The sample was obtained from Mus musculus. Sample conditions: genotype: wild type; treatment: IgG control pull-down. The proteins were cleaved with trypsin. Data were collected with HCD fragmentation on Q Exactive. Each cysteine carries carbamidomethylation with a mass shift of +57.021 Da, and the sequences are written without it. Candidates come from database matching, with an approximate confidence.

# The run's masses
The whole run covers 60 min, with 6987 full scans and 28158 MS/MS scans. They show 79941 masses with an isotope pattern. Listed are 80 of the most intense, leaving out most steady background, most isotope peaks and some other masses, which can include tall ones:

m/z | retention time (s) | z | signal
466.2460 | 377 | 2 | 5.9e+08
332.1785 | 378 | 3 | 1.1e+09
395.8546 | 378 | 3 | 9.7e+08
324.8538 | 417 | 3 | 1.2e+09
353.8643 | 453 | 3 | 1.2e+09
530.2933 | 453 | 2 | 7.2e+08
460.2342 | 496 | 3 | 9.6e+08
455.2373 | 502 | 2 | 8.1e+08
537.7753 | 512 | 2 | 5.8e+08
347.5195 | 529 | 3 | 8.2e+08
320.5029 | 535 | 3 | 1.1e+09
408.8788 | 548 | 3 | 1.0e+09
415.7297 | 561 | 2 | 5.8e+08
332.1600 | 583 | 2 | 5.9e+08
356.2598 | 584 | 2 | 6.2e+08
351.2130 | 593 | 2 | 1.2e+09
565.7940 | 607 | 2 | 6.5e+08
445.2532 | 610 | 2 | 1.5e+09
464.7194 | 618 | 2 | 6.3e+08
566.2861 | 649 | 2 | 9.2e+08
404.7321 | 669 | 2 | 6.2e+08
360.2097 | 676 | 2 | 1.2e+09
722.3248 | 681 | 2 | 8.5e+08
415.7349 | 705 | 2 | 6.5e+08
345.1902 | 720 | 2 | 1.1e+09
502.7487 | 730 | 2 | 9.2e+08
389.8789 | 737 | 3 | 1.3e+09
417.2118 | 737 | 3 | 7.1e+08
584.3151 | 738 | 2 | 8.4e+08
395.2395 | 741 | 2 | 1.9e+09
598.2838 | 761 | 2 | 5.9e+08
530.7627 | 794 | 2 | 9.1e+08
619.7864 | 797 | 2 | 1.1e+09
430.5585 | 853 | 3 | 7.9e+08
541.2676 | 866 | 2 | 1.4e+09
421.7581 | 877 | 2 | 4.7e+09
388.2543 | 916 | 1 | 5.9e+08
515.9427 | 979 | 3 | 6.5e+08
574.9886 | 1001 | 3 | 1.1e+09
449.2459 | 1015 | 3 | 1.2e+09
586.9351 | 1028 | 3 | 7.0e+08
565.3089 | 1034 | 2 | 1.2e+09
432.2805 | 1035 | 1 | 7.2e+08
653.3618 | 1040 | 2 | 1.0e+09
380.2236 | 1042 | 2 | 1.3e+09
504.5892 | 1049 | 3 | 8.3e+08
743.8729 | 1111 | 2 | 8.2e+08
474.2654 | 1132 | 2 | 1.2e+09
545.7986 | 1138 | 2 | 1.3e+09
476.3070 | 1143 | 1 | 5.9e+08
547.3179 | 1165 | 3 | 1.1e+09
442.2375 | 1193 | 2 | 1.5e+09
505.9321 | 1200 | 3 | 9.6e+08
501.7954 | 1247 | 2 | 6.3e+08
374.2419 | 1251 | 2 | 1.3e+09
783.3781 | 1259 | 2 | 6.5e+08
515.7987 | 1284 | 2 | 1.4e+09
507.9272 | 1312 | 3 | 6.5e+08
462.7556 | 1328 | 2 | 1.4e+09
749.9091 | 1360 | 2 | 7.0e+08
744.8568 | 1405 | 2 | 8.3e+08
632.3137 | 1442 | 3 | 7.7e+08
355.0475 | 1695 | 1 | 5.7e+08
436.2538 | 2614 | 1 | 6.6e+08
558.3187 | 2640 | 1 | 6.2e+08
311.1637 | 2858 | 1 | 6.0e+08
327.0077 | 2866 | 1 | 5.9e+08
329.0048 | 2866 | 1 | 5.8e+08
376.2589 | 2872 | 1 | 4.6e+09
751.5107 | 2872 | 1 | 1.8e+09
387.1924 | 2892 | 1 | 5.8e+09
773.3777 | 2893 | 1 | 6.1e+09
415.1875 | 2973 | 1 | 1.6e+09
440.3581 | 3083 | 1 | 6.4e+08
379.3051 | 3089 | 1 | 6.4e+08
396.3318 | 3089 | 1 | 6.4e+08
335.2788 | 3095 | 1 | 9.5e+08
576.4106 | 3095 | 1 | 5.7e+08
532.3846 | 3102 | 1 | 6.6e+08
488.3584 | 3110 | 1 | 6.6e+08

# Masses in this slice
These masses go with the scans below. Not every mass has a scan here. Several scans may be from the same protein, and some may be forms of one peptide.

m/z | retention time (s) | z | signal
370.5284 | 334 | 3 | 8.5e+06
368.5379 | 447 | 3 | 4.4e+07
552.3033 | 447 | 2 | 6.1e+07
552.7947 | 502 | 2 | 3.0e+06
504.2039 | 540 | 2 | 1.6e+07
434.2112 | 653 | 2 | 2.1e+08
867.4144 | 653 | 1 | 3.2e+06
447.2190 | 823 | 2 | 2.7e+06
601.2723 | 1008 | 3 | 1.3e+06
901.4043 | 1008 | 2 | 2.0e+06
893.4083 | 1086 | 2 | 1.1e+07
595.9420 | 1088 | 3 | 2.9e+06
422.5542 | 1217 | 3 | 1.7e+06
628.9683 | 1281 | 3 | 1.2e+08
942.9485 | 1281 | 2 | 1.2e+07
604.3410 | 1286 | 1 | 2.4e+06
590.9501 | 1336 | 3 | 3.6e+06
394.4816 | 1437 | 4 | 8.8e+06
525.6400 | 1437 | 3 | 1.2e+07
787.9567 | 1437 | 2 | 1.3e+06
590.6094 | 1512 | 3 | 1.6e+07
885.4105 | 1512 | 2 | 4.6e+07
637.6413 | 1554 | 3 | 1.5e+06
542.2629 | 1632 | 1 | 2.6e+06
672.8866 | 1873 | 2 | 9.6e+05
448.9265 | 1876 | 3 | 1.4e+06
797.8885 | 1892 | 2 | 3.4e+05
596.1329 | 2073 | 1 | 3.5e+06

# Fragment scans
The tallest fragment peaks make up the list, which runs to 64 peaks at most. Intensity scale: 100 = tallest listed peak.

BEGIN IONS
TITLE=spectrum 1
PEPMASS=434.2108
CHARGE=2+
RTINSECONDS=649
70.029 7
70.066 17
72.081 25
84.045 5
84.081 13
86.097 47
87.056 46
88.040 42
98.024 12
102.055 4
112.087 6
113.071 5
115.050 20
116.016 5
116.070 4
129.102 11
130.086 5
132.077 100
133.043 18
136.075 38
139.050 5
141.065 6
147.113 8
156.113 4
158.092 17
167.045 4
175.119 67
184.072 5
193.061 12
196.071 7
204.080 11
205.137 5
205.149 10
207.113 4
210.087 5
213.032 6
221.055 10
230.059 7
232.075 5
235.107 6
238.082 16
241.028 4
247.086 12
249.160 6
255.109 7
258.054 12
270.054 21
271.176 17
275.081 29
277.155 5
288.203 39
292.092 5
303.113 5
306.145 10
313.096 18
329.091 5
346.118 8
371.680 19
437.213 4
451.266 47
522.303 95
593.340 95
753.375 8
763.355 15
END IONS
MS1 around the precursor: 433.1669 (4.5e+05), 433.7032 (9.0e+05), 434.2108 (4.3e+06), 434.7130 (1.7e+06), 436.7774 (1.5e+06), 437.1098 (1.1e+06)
Sequence: NCAAYLR
Conf.: almost certain, 99%
Runners-up: none
Protein: Myosin-9 (Myh9, Q8VDD5)
Fragment matches: {"86.10": "imm L/I", "87.06": "a1", "112.09": "imm R-NH3", "133.04": "imm C(cam)", "136.08": "imm Y", "158.09": "y1-NH3", "175.12": "y1", "204.08": "int CA-CO", "207.11": "int AY-CO", "232.08": "int CA", "235.11": "int AY", "247.09": "a2", "249.16": "int YL-CO", "258.05": "b2-NH3", "271.18": "y2-NH3", "275.08": "b2", "277.16": "int YL", "288.20": "y2", "303.11": "int CAA", "306.15": "int AAY", "329.09": "b3-NH3", "346.12": "b3", "451.27": "y3", "522.30": "y4", "593.34": "y5", "753.38": "y6"}

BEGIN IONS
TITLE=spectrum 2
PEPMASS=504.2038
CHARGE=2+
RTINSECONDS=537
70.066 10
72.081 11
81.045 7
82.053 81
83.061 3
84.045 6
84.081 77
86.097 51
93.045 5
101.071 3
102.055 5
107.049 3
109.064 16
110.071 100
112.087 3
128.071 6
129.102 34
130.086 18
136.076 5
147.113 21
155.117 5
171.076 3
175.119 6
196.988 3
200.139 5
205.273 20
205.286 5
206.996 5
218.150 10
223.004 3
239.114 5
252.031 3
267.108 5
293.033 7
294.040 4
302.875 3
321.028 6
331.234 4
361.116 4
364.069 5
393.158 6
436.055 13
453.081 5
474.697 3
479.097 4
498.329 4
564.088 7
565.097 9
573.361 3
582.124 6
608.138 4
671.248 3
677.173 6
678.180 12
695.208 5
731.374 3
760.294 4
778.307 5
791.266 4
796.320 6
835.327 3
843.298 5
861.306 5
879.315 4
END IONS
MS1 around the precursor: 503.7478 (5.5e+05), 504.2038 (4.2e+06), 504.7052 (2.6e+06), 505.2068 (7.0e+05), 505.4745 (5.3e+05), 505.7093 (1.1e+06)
Sequence: HEDELLAK with an iron(III) ion in place of three protons (+52.911 Da) (unlocalised)
Conf.: more likely than not, 75%
Runners-up: none
Protein: Myosin-9 (Myh9, Q8VDD5), if the peptide is right
Fragment matches: {"84.05": "imm E-H2O", "84.08": "imm K-NH3", "86.10": "imm L/I", "102.06": "imm E", "110.07": "imm H", "129.10": "y1-H2O", "130.09": "y1-NH3", "147.11": "y1", "200.14": "y2-H2O", "218.15": "y2", "239.11": "a2", "267.11": "b2", "331.23": "y3", "564.09": "b4", "573.36": "y5", "677.17": "b5"}

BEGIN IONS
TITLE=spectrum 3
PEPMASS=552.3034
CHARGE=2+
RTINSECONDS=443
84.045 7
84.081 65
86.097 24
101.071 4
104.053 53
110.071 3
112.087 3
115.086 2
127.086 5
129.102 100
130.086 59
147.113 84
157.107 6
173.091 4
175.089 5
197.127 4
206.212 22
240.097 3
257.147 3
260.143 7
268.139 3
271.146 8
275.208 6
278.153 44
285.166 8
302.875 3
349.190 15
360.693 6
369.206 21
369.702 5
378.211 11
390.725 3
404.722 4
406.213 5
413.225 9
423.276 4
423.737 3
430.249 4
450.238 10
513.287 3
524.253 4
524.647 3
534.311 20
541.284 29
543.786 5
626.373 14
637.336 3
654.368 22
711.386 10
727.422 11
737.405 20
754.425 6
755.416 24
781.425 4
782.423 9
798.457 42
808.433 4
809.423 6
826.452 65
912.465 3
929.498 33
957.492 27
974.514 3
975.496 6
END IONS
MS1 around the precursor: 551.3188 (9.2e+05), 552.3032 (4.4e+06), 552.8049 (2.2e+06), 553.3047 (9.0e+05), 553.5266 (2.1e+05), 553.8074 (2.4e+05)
Sequence: RQQQLTAMK
Conf.: almost certain, 99%
Runners-up: none
Protein: Myosin-9 (Myh9, Q8VDD5) (or a close relative)
Fragment matches: {"84.05": "imm Q-NH3", "84.08": "imm K-NH3", "86.10": "imm L/I", "101.07": "imm Q", "104.05": "imm M", "112.09": "imm R-NH3", "129.10": "y1-H2O", "130.09": "y1-NH3", "147.11": "y1", "173.09": "int TA", "260.14": "y2-H2O", "268.14": "b2-NH3", "271.15": "b4^2+", "278.15": "y2", "285.17": "b2", "349.19": "y3", "369.21": "b6-H2O^2+", "369.70": "b6-NH3^2+", "378.21": "b6^2+", "404.72": "b7-H2O^2+", "413.23": "b3", "450.24": "y4", "513.29": "a4", "524.25": "b4-NH3", "541.28": "b4", "543.79": "precursor-NH3^2+", "626.37": "a5", "637.34": "b5-NH3", "654.37": "b5", "727.42": "a6", "737.41": "b6-H2O", "755.42": "b6", "798.46": "a7", "809.42": "b7-NH3", "826.45": "b7", "929.50": "a8", "957.49": "b8"}

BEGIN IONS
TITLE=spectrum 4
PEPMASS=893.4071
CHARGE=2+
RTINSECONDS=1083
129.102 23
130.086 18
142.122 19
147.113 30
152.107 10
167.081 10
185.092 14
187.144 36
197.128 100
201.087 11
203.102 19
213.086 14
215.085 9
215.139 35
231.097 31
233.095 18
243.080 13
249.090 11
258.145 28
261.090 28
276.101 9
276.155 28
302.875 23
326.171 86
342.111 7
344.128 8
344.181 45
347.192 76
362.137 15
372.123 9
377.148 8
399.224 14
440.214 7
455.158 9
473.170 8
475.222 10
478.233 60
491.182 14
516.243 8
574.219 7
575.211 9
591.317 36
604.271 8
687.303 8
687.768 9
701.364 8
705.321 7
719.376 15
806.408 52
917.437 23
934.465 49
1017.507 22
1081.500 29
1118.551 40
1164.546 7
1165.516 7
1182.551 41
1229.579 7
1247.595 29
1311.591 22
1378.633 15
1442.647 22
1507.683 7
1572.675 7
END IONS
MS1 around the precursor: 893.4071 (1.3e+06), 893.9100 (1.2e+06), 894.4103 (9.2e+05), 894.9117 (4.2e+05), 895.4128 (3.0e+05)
Sequence: LTEMETM(ox)QSQLMAEK
Conf.: almost certain, 99%
Runners-up: none
Protein: Myosin-9 (Myh9, Q8VDD5)
Fragment matches: {"129.10": "y1-H2O", "130.09": "y1-NH3", "147.11": "y1", "187.14": "a2", "197.13": "b2-H2O", "201.09": "int AE", "203.10": "int TE-CO", "213.09": "int TE-H2O", "215.14": "b2", "231.10": "int TE", "233.10": "int EM-CO", "243.08": "int EM-H2O", "249.09": "int TM(ox)", "258.15": "y2-H2O", "261.09": "int EM", "276.10": "int M(ox)Q", "276.16": "y2", "326.17": "b3-H2O", "344.13": "int TEM-H2O", "344.18": "b3", "347.19": "y3", "362.14": "int TEM", "377.15": "int TM(ox)Q", "475.22": "b4", "478.23": "y4", "491.18": "int TEME", "591.32": "y5", "604.27": "b5", "687.30": "b6-H2O", "701.36": "y6-H2O", "719.38": "y6", "806.41": "y7", "917.44": "y8-NH3", "934.47": "y8", "1017.51": "y9-CH4SO", "1081.50": "y9", "1118.55": "y10-CH4SO", "1164.55": "y10-H2O", "1165.52": "y10-NH3", "1182.55": "y10", "1247.60": "y11-CH4SO", "1311.59": "y11", "1378.63": "y12-CH4SO", "1507.68": "y13-CH4SO"}

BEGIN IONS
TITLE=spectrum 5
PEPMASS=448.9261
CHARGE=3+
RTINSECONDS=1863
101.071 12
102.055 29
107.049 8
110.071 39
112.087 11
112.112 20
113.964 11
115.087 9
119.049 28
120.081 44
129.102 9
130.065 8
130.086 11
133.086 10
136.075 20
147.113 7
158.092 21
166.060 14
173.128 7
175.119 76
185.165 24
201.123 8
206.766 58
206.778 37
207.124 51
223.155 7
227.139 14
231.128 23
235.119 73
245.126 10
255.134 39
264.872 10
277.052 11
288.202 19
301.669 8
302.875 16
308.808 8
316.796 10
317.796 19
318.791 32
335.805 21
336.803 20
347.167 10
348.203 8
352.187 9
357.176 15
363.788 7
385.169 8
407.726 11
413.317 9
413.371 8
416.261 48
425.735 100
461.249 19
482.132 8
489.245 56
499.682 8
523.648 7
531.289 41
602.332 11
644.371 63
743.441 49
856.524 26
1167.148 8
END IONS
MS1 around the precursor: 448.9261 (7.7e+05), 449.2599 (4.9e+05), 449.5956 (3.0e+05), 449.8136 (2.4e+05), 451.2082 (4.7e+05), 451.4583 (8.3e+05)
Sequence: (+26)-LDPHLVLDQLR
Conf.: highly likely, 90%
Runners-up: none
Protein: Myosin-9 (Myh9, Q8VDD5) (or a close relative)
Fragment matches: {"101.07": "imm Q", "110.07": "imm H", "112.09": "imm R-NH3", "112.11": "a1", "158.09": "y1-NH3", "175.12": "y1", "227.14": "a2", "245.13": "b4^2+", "255.13": "b2", "288.20": "y2", "301.67": "b5^2+", "348.20": "int PHL", "352.19": "b3", "357.18": "int LDQ", "416.26": "y3", "461.25": "a4", "489.25": "b4", "531.29": "y4", "602.33": "b5", "644.37": "y5", "743.44": "y6", "856.52": "y7"}

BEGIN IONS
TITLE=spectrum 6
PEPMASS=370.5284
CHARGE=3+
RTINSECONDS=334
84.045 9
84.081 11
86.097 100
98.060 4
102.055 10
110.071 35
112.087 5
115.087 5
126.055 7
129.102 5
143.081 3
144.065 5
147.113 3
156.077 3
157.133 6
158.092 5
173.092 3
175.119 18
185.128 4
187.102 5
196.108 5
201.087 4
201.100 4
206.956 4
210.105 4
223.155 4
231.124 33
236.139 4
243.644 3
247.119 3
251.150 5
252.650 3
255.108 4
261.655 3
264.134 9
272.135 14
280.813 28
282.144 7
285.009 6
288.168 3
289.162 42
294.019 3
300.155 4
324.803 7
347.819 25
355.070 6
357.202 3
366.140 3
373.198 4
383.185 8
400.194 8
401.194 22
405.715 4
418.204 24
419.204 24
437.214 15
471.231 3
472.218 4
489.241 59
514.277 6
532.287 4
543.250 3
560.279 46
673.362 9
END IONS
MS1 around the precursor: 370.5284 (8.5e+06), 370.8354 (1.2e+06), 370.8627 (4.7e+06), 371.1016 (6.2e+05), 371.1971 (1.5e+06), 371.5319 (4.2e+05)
Sequence: (ac)-EKHLAAENR
Conf.: more likely than not, 75%
Runners-up: EK(ac)HLAAENR (less likely, 10%)
Positional isomers that this scan does not fully resolve.
Protein: Myosin-9 (Myh9, Q8VDD5)
Fragment matches, assuming the first: {"84.05": "imm E-H2O", "84.08": "imm K-NH3", "86.10": "imm L/I", "102.06": "imm E", "110.07": "imm H", "112.09": "imm R-NH3", "115.09": "int AA-CO", "143.08": "int AA", "144.07": "a1", "157.13": "int LA-CO", "158.09": "y1-NH3", "173.09": "int AE-CO", "175.12": "y1", "185.13": "int LA", "201.09": "int AE", "210.11": "b3-H2O^2+", "223.16": "int HL-CO", "251.15": "int HL", "272.14": "y2-NH3", "282.14": "b2-H2O", "289.16": "y2", "300.16": "b2", "400.19": "y3-H2O", "405.72": "y7^2+", "418.20": "y3", "419.20": "b3-H2O", "437.21": "b3", "471.23": "y4-H2O", "472.22": "y4-NH3", "489.24": "y4", "532.29": "b4-H2O", "543.25": "y5-NH3", "560.28": "y5", "673.36": "y6"}

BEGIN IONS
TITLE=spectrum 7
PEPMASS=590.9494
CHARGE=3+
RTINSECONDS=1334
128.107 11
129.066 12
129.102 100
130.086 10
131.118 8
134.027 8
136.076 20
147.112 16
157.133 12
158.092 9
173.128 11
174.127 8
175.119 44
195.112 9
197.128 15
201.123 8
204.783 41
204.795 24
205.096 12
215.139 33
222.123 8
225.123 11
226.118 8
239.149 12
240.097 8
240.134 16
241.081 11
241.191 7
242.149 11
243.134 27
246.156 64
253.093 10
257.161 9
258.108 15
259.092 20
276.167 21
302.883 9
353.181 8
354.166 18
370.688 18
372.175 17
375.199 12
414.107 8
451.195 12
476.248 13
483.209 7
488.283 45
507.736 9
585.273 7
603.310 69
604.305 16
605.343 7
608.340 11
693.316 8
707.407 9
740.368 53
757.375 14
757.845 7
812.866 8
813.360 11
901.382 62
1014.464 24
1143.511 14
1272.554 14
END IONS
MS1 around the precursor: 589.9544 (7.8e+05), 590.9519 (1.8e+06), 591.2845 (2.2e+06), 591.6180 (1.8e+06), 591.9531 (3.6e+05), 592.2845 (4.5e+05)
Sequence: not identified

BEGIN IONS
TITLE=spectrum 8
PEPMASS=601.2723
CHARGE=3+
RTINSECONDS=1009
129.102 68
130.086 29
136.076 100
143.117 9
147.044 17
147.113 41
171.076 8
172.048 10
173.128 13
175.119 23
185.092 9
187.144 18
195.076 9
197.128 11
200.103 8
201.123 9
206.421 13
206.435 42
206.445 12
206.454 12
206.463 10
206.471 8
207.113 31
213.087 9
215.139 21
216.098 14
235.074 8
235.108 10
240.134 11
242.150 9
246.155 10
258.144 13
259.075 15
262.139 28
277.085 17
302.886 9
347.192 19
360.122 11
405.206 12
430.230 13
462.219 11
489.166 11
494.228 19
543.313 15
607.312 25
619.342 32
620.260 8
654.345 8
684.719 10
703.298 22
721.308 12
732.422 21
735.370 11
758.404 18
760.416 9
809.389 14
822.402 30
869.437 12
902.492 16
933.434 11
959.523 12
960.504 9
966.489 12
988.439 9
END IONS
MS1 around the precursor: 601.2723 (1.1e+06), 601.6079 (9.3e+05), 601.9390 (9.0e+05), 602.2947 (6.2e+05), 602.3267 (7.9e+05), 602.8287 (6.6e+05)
Compared with scan 4, this peptide measures about 16.00 Da heavier. The peaks in common include scan 4's b2, y1 and y3. Shifted by that mass: scan 4's b5 to 620.26, y4 to 494.23, y5 to 607.31, y6 to 735.37, y7 to 822.40.
Sequence: LTEM(ox)ETMQSQLM(ox)AEK
Conf.: almost certain, 99%
Runners-up: none
Protein: Myosin-9 (Myh9, Q8VDD5)
Fragment matches: {"129.10": "y1-H2O", "130.09": "y1-NH3", "147.11": "y1", "187.14": "a2", "197.13": "b2-H2O", "215.14": "b2", "258.14": "y2-H2O", "347.19": "y3", "430.23": "y4-CH4SO", "494.23": "y4", "543.31": "y5-CH4SO", "607.31": "y5", "620.26": "b5", "703.30": "b6-H2O", "721.31": "b6", "735.37": "y6", "758.40": "y7-CH4SO", "822.40": "y7", "933.43": "y8-NH3"}

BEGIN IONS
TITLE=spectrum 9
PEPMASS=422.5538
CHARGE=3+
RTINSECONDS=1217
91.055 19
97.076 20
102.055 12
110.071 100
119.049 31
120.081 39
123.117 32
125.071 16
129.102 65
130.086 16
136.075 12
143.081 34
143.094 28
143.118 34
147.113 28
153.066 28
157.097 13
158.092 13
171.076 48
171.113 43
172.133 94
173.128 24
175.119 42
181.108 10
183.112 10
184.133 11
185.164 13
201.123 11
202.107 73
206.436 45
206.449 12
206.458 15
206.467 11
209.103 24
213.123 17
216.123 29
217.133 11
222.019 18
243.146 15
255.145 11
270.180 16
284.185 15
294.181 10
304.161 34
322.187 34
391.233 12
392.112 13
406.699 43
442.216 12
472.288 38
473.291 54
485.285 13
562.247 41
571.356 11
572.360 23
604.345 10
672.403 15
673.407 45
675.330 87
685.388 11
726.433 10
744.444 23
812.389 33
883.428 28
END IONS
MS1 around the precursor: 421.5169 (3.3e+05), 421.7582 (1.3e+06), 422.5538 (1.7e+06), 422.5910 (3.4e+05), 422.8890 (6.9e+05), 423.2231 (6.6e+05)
Sequence: (ac)-AGVLAHLEEER
Conf.: more likely than not, 80%
Runners-up: none
Protein: Myosin-9 (Myh9, Q8VDD5) (or a close relative), if the peptide is right
Fragment matches: {"102.06": "imm E", "110.07": "imm H", "143.08": "a2", "153.07": "b2-H2O", "158.09": "y1-NH3", "171.08": "b2", "175.12": "y1", "270.18": "int GVL", "304.16": "y2", "322.19": "int LAH", "406.70": "y6^2+", "442.22": "y7^2+", "562.25": "y4", "675.33": "y5", "812.39": "y6", "883.43": "y7"}

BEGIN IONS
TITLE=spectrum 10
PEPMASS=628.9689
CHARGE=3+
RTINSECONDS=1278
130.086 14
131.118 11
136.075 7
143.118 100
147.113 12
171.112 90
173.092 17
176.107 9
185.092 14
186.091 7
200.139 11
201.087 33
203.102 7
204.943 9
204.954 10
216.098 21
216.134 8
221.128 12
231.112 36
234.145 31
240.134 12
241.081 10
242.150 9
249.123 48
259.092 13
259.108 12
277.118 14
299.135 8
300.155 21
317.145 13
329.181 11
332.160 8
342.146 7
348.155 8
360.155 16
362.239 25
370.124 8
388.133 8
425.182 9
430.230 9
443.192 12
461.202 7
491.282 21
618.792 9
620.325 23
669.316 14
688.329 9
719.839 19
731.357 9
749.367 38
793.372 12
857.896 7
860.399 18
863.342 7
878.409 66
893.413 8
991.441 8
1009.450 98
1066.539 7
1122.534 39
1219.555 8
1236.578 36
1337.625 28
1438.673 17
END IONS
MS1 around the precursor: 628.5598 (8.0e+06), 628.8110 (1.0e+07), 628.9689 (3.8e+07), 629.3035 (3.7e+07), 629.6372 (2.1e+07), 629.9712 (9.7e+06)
Sequence: VAEFTTNLMEEEEKSK
Conf.: almost certain, 99%
Runners-up: none
Protein: Myosin-9 (Myh9, Q8VDD5)
Fragment matches: {"130.09": "y1-NH3", "143.12": "a2", "147.11": "y1", "171.11": "b2", "173.09": "int AE-CO", "185.09": "int TT-H2O", "201.09": "int AE", "203.10": "int TT", "216.10": "int TN", "216.13": "y2-H2O", "221.13": "int FT-CO", "231.11": "int FT-H2O", "234.15": "y2", "241.08": "int EE-H2O", "249.12": "int FT", "259.09": "int EE", "259.11": "int EF-H2O", "277.12": "int EF", "299.14": "int TTN-H2O", "300.16": "b3", "317.15": "int TTN", "329.18": "int TNL", "348.16": "int AEF", "362.24": "y3", "370.12": "int EEE-H2O", "388.13": "int EEE", "430.23": "int TTNL", "491.28": "y4", "618.79": "y10^2+", "620.33": "y5", "669.32": "y11^2+", "719.84": "y12^2+", "731.36": "y6-H2O", "749.37": "y6", "793.37": "y13^2+", "857.90": "y14^2+", "860.40": "y7-H2O", "878.41": "y7", "893.41": "y15^2+", "991.44": "y8-H2O", "1009.45": "y8", "1122.53": "y9", "1219.56": "y10-NH3", "1236.58": "y10", "1337.63": "y11", "1438.67": "y12"}

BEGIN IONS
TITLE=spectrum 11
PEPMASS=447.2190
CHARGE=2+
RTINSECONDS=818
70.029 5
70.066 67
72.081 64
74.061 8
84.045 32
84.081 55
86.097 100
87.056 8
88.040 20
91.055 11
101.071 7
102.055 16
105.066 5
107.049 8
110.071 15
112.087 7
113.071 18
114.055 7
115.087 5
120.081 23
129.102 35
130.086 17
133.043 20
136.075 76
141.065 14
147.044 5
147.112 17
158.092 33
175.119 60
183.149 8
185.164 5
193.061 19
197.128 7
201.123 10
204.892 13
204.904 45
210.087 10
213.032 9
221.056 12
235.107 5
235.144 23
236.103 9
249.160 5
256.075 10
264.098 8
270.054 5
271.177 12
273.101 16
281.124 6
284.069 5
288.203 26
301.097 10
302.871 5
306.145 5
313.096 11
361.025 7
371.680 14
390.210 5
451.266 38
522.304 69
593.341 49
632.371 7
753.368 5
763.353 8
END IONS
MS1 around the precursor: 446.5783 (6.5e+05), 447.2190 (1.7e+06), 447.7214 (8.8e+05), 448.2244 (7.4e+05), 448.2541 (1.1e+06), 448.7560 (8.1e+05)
Relative to scan 1, the neutral mass is about 26.02 Da heavier. Recurring here: that scan's y1, y2, y3, y4, y5 and y6. Moved by the same mass: scan 1's b2 to 301.10.
Sequence: (+26)-NCAAYLR
Conf.: highly likely, 90%
Runners-up: none
Protein: Myosin-9 (Myh9, Q8VDD5)
Fragment matches: {"86.10": "imm L/I", "87.06": "imm N", "112.09": "imm R-NH3", "113.07": "a1", "133.04": "imm C(cam)", "136.08": "imm Y", "141.07": "b1", "158.09": "y1-NH3", "175.12": "y1", "235.11": "int AY", "271.18": "y2-NH3", "273.10": "a2", "284.07": "b2-NH3", "288.20": "y2", "301.10": "b2", "306.15": "int AAY", "451.27": "y3", "522.30": "y4", "593.34": "y5", "753.37": "y6"}

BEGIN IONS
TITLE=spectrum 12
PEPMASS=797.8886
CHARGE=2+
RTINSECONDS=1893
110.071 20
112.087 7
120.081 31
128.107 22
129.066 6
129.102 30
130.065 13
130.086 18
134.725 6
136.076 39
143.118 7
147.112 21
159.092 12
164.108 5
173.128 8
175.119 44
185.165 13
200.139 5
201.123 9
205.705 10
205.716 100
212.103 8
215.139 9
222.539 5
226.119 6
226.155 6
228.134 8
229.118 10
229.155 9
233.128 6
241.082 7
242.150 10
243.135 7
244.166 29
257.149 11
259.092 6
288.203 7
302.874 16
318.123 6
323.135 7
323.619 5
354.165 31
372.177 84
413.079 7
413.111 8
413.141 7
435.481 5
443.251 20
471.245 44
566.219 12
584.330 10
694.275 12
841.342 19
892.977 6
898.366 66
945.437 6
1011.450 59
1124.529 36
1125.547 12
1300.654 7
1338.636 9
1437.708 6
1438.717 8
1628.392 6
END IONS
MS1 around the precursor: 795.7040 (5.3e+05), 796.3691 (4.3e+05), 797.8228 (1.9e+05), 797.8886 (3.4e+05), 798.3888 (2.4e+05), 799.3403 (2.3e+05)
Sequence: (ac)-ITDVIIGFQACCR
Conf.: highly likely, 85%
Runners-up: none
Protein: Myosin-9 (Myh9, Q8VDD5)
Fragment matches: {"112.09": "imm R-NH3", "120.08": "imm F", "128.11": "a1", "175.12": "y1", "229.16": "a2", "257.15": "b2", "318.12": "y2-NH3", "354.17": "b3-H2O", "372.18": "b3", "443.25": "a4", "471.25": "b4", "566.22": "y4", "584.33": "b5", "694.28": "y5", "841.34": "y6", "898.37": "y7", "1011.45": "y8", "1124.53": "y9", "1338.64": "y11"}

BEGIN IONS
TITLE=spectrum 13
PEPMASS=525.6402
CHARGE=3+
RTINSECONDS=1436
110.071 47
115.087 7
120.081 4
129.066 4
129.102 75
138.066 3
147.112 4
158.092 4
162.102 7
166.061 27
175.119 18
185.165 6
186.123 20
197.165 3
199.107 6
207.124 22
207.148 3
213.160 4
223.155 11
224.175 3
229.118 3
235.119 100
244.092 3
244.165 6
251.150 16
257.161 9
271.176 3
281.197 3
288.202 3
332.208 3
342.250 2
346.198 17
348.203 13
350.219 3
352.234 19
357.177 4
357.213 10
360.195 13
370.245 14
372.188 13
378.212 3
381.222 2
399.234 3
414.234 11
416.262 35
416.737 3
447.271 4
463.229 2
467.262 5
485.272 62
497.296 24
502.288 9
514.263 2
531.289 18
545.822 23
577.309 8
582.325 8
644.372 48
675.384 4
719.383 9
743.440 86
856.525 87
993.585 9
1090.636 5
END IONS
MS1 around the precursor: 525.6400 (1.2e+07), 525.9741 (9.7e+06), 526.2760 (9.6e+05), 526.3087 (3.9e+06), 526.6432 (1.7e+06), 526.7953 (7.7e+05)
Against scan 5, this peptide measures about 230.14 Da heavier. The peaks in common include scan 5's y1, y2, y3, y4, y5, y6 and y7. Shifted by that mass, divided by the ion's charge: scan 5's b2 to 485.27 (b5 here), b3 to 582.33 (b6 here), b4 to 719.38 (b7 here), b4^2+ to 360.20 (b7^2+ here), b5^2+ to 416.74 (b8^2+ here).
Sequence: AGKLDPHLVLDQLR
Conf.: almost certain, 99%
Runners-up: none
Protein: Myosin-9 (Myh9, Q8VDD5) (or a close relative)
Fragment matches: {"110.07": "imm H", "120.08": "b3-H2O^2+", "129.07": "b2", "158.09": "y1-NH3", "175.12": "y1", "185.17": "int LV-CO", "186.12": "int GK", "207.12": "int PH-CO", "213.16": "int LV", "223.16": "int HL-CO", "229.12": "int LD", "235.12": "int PH", "244.09": "int DQ", "251.15": "int HL", "257.16": "b3", "271.18": "y2-NH3", "288.20": "y2", "342.25": "a4", "348.20": "int PHL", "350.22": "int HLV", "352.23": "b4-H2O", "357.18": "int LDQ", "357.21": "int KLD", "360.20": "b7^2+", "370.25": "b4", "399.23": "y3-NH3", "414.23": "int GKLD", "416.26": "y3", "416.74": "b8^2+", "447.27": "int PHLV", "463.23": "int LDPH", "467.26": "b5-H2O", "485.27": "b5", "497.30": "y8^2+", "514.26": "y4-NH3", "531.29": "y4", "545.82": "y9^2+", "582.33": "b6", "644.37": "y5", "675.38": "int PHLVLD", "719.38": "b7", "743.44": "y6", "856.53": "y7", "993.59": "y8", "1090.64": "y9"}

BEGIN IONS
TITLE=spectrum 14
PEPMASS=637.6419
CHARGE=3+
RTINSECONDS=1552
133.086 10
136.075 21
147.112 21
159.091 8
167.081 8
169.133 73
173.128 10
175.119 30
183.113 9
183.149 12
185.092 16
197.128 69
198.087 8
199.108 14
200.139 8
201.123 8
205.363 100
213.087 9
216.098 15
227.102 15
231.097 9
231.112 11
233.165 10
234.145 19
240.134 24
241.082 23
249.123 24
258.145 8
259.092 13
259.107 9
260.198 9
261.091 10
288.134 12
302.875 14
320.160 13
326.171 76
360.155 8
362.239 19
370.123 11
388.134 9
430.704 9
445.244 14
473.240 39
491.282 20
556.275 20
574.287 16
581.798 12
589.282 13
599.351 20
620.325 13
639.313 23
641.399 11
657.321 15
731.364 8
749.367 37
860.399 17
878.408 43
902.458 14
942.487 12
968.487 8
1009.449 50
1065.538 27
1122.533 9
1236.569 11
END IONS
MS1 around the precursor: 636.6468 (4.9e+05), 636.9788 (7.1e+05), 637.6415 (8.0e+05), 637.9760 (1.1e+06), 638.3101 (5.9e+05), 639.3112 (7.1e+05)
Against scan 10, this peptide measures about 26.02 Da heavier. The peaks in common include that scan's y3, y4, y5, y6, y7, y8, y9 and y10. Shifted by that mass: scan 10's b2 to 197.13, b3 to 326.17.
Sequence: (+26)-VAEFTTNLMEEEEKSK
Conf.: highly likely, 90%
Runners-up: none
Protein: Myosin-9 (Myh9, Q8VDD5)
Fragment matches: {"147.11": "y1", "169.13": "a2", "197.13": "b2", "198.09": "int TN-H2O", "216.10": "int TN", "231.10": "int EE-CO", "231.11": "int FT-H2O", "234.15": "y2", "240.13": "int EK-H2O", "241.08": "int EE-H2O", "249.12": "int FT", "258.15": "int EK", "259.09": "int EE", "261.09": "int ME", "326.17": "b3", "362.24": "y3", "370.12": "int EEE-H2O", "388.13": "int EEE", "430.70": "y7-H2O^2+", "445.24": "a4", "473.24": "b4", "491.28": "y4", "556.28": "b5-H2O", "574.29": "b5", "620.33": "y5", "657.32": "b6-H2O", "749.37": "y6", "860.40": "y7-H2O", "878.41": "y7", "902.46": "b8", "1009.45": "y8", "1122.53": "y9", "1236.57": "y10"}

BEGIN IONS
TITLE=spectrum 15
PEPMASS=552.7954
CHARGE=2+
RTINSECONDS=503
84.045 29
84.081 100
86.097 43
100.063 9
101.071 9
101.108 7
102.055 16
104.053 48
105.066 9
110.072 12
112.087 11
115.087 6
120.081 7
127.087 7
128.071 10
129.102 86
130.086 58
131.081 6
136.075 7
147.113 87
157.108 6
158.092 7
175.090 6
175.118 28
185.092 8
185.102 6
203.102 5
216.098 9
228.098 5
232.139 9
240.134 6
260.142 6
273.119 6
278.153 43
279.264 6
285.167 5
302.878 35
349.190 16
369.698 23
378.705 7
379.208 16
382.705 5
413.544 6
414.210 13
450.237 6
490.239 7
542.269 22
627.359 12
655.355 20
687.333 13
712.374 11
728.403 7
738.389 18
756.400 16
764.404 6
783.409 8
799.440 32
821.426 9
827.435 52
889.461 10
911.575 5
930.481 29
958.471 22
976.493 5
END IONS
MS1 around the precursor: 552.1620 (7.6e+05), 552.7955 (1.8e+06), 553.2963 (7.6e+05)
Against scan 3, the neutral mass is about 0.98 Da heavier. Recurring here: that scan's b2, y1, y2, y3 and y4. Shifted by that mass, divided by the ion's charge: scan 3's b3 to 414.21, b4 to 542.27, b5 to 655.36, b6 to 756.40, b6^2+ to 378.71.
Sequence: RQQ(deam)QLTAMK
Conf.: highly likely, 90%
Runners-up: RQ(deam)QQLTAMK (less likely, 5%)
Positional isomers that this scan does not fully resolve.
Protein: Myosin-9 (Myh9, Q8VDD5) (or a close relative)
Fragment matches, assuming the first: {"84.05": "imm Q-NH3", "84.08": "imm K-NH3", "86.10": "imm L/I", "101.07": "imm Q", "101.11": "imm K", "104.05": "imm M", "112.09": "imm R-NH3", "129.10": "y1-H2O", "130.09": "y1-NH3", "147.11": "y1", "260.14": "y2-H2O", "278.15": "y2", "285.17": "b2", "349.19": "y3", "369.70": "b6-H2O^2+", "378.71": "b6^2+", "414.21": "b3", "450.24": "y4", "542.27": "b4", "627.36": "a5", "655.36": "b5", "728.40": "a6", "738.39": "b6-H2O", "756.40": "b6", "799.44": "a7", "827.44": "b7", "930.48": "a8", "958.47": "b8"}

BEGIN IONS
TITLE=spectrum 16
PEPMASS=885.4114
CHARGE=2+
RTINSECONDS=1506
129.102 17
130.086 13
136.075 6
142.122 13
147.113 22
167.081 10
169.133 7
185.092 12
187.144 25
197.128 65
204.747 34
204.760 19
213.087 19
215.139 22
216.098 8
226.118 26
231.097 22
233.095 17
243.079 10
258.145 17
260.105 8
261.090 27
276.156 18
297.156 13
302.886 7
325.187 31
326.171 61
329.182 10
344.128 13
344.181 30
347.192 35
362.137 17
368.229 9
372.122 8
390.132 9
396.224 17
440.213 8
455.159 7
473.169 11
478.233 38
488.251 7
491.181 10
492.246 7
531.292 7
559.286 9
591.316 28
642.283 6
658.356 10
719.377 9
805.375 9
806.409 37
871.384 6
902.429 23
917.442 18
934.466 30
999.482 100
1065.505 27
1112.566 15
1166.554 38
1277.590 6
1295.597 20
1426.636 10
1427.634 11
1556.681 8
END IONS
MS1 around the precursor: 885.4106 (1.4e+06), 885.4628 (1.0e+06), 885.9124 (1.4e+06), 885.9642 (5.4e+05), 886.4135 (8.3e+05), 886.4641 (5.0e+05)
Compared with scan 4, this peptide measures about 15.99 Da lighter. Recurring here: scan 4's y1, y2, y3, y4, y5, y6, y7 and y8. Shifted by that mass: scan 4's y9 to 1065.51, y10 to 1166.55, y11 to 1295.60.
Sequence: LTEMETMQSQLMAEK
Conf.: almost certain, 99%
Runners-up: none
Protein: Myosin-9 (Myh9, Q8VDD5)
Fragment matches: {"129.10": "y1-H2O", "130.09": "y1-NH3", "147.11": "y1", "187.14": "a2", "197.13": "b2-H2O", "213.09": "int TE-H2O", "215.14": "b2", "216.10": "int QS", "231.10": "int TE", "233.10": "int TM", "243.08": "int EM-H2O", "258.15": "y2-H2O", "260.11": "int MQ", "261.09": "int EM", "276.16": "y2", "326.17": "b3-H2O", "329.18": "y3-H2O", "344.13": "int TEM-H2O", "344.18": "b3", "347.19": "y3", "362.14": "int TEM", "372.12": "int EME-H2O", "390.13": "int EME", "478.23": "y4", "491.18": "int TEME", "591.32": "y5", "719.38": "y6", "806.41": "y7", "917.44": "y8-NH3", "934.47": "y8", "1065.51": "y9", "1166.55": "y10", "1277.59": "y11-H2O", "1295.60": "y11", "1426.64": "y12", "1427.63": "y12 M+1"}
Looks chimeric with: APQVYVLPPPAEEMTK, 2+, precursor 885.46. Ions: b3 297.16, b4 396.22, b5 559.29, b6 658.36, y7 805.38, y8 902.43, y9 999.48, y10 1112.57

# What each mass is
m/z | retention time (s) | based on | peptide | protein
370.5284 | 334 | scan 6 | (ac)-EKHLAAENR (site uncertain) | Myh9
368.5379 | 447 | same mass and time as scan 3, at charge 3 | RQQQLTAMK | Myh9 (or a close relative)
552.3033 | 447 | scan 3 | RQQQLTAMK | Myh9 (or a close relative)
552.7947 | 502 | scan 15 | RQQ(deam)QLTAMK (site uncertain) | Myh9 (or a close relative)
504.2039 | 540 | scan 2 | HEDELLAK with an iron(III) ion in place of three protons (+52.911 Da) (unlocalised) (uncertain) | Myh9, if the peptide is right
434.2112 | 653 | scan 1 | NCAAYLR | Myh9
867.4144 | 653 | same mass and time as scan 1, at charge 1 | NCAAYLR | Myh9
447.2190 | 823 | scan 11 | (+26)-NCAAYLR | Myh9
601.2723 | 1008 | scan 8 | LTEM(ox)ETMQSQLM(ox)AEK | Myh9
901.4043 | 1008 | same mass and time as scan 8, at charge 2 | LTEM(ox)ETMQSQLM(ox)AEK | Myh9
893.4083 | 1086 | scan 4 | LTEMETM(ox)QSQLMAEK | Myh9
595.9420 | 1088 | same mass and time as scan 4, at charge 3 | LTEMETM(ox)QSQLMAEK | Myh9
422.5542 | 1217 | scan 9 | (ac)-AGVLAHLEEER (uncertain) | Myh9 (or a close relative), if the peptide is right
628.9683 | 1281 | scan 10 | VAEFTTNLMEEEEKSK | Myh9
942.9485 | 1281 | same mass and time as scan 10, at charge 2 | VAEFTTNLMEEEEKSK | Myh9
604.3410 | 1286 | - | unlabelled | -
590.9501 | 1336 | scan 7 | unlabelled | -
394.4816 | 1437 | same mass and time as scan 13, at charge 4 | AGKLDPHLVLDQLR | Myh9 (or a close relative)
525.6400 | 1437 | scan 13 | AGKLDPHLVLDQLR | Myh9 (or a close relative)
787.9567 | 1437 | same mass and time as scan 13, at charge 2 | AGKLDPHLVLDQLR | Myh9 (or a close relative)
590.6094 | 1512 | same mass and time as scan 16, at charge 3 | LTEMETMQSQLMAEK | Myh9
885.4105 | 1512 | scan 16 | LTEMETMQSQLMAEK | Myh9
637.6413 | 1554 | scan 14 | (+26)-VAEFTTNLMEEEEKSK | Myh9
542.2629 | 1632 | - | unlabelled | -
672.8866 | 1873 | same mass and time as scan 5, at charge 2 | (+26)-LDPHLVLDQLR | Myh9 (or a close relative)
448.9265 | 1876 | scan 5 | (+26)-LDPHLVLDQLR | Myh9 (or a close relative)
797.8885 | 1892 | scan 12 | (ac)-ITDVIIGFQACCR | Myh9
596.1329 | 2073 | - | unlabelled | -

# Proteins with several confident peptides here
- Scans 1, 3, 4, 5, 6, 8, 10, 11, 12, 13, 14, 15 and 16: 8 peptides of Myosin-9 (Myh9, Q8VDD5). These scans cover residues 680-693, 779-791, 802-810, 815-821, 859-882 and 1001-1016 of its 1960 residues. 3 of the peptides could also come from a close relative. Scans 2 and 9 may belong here too.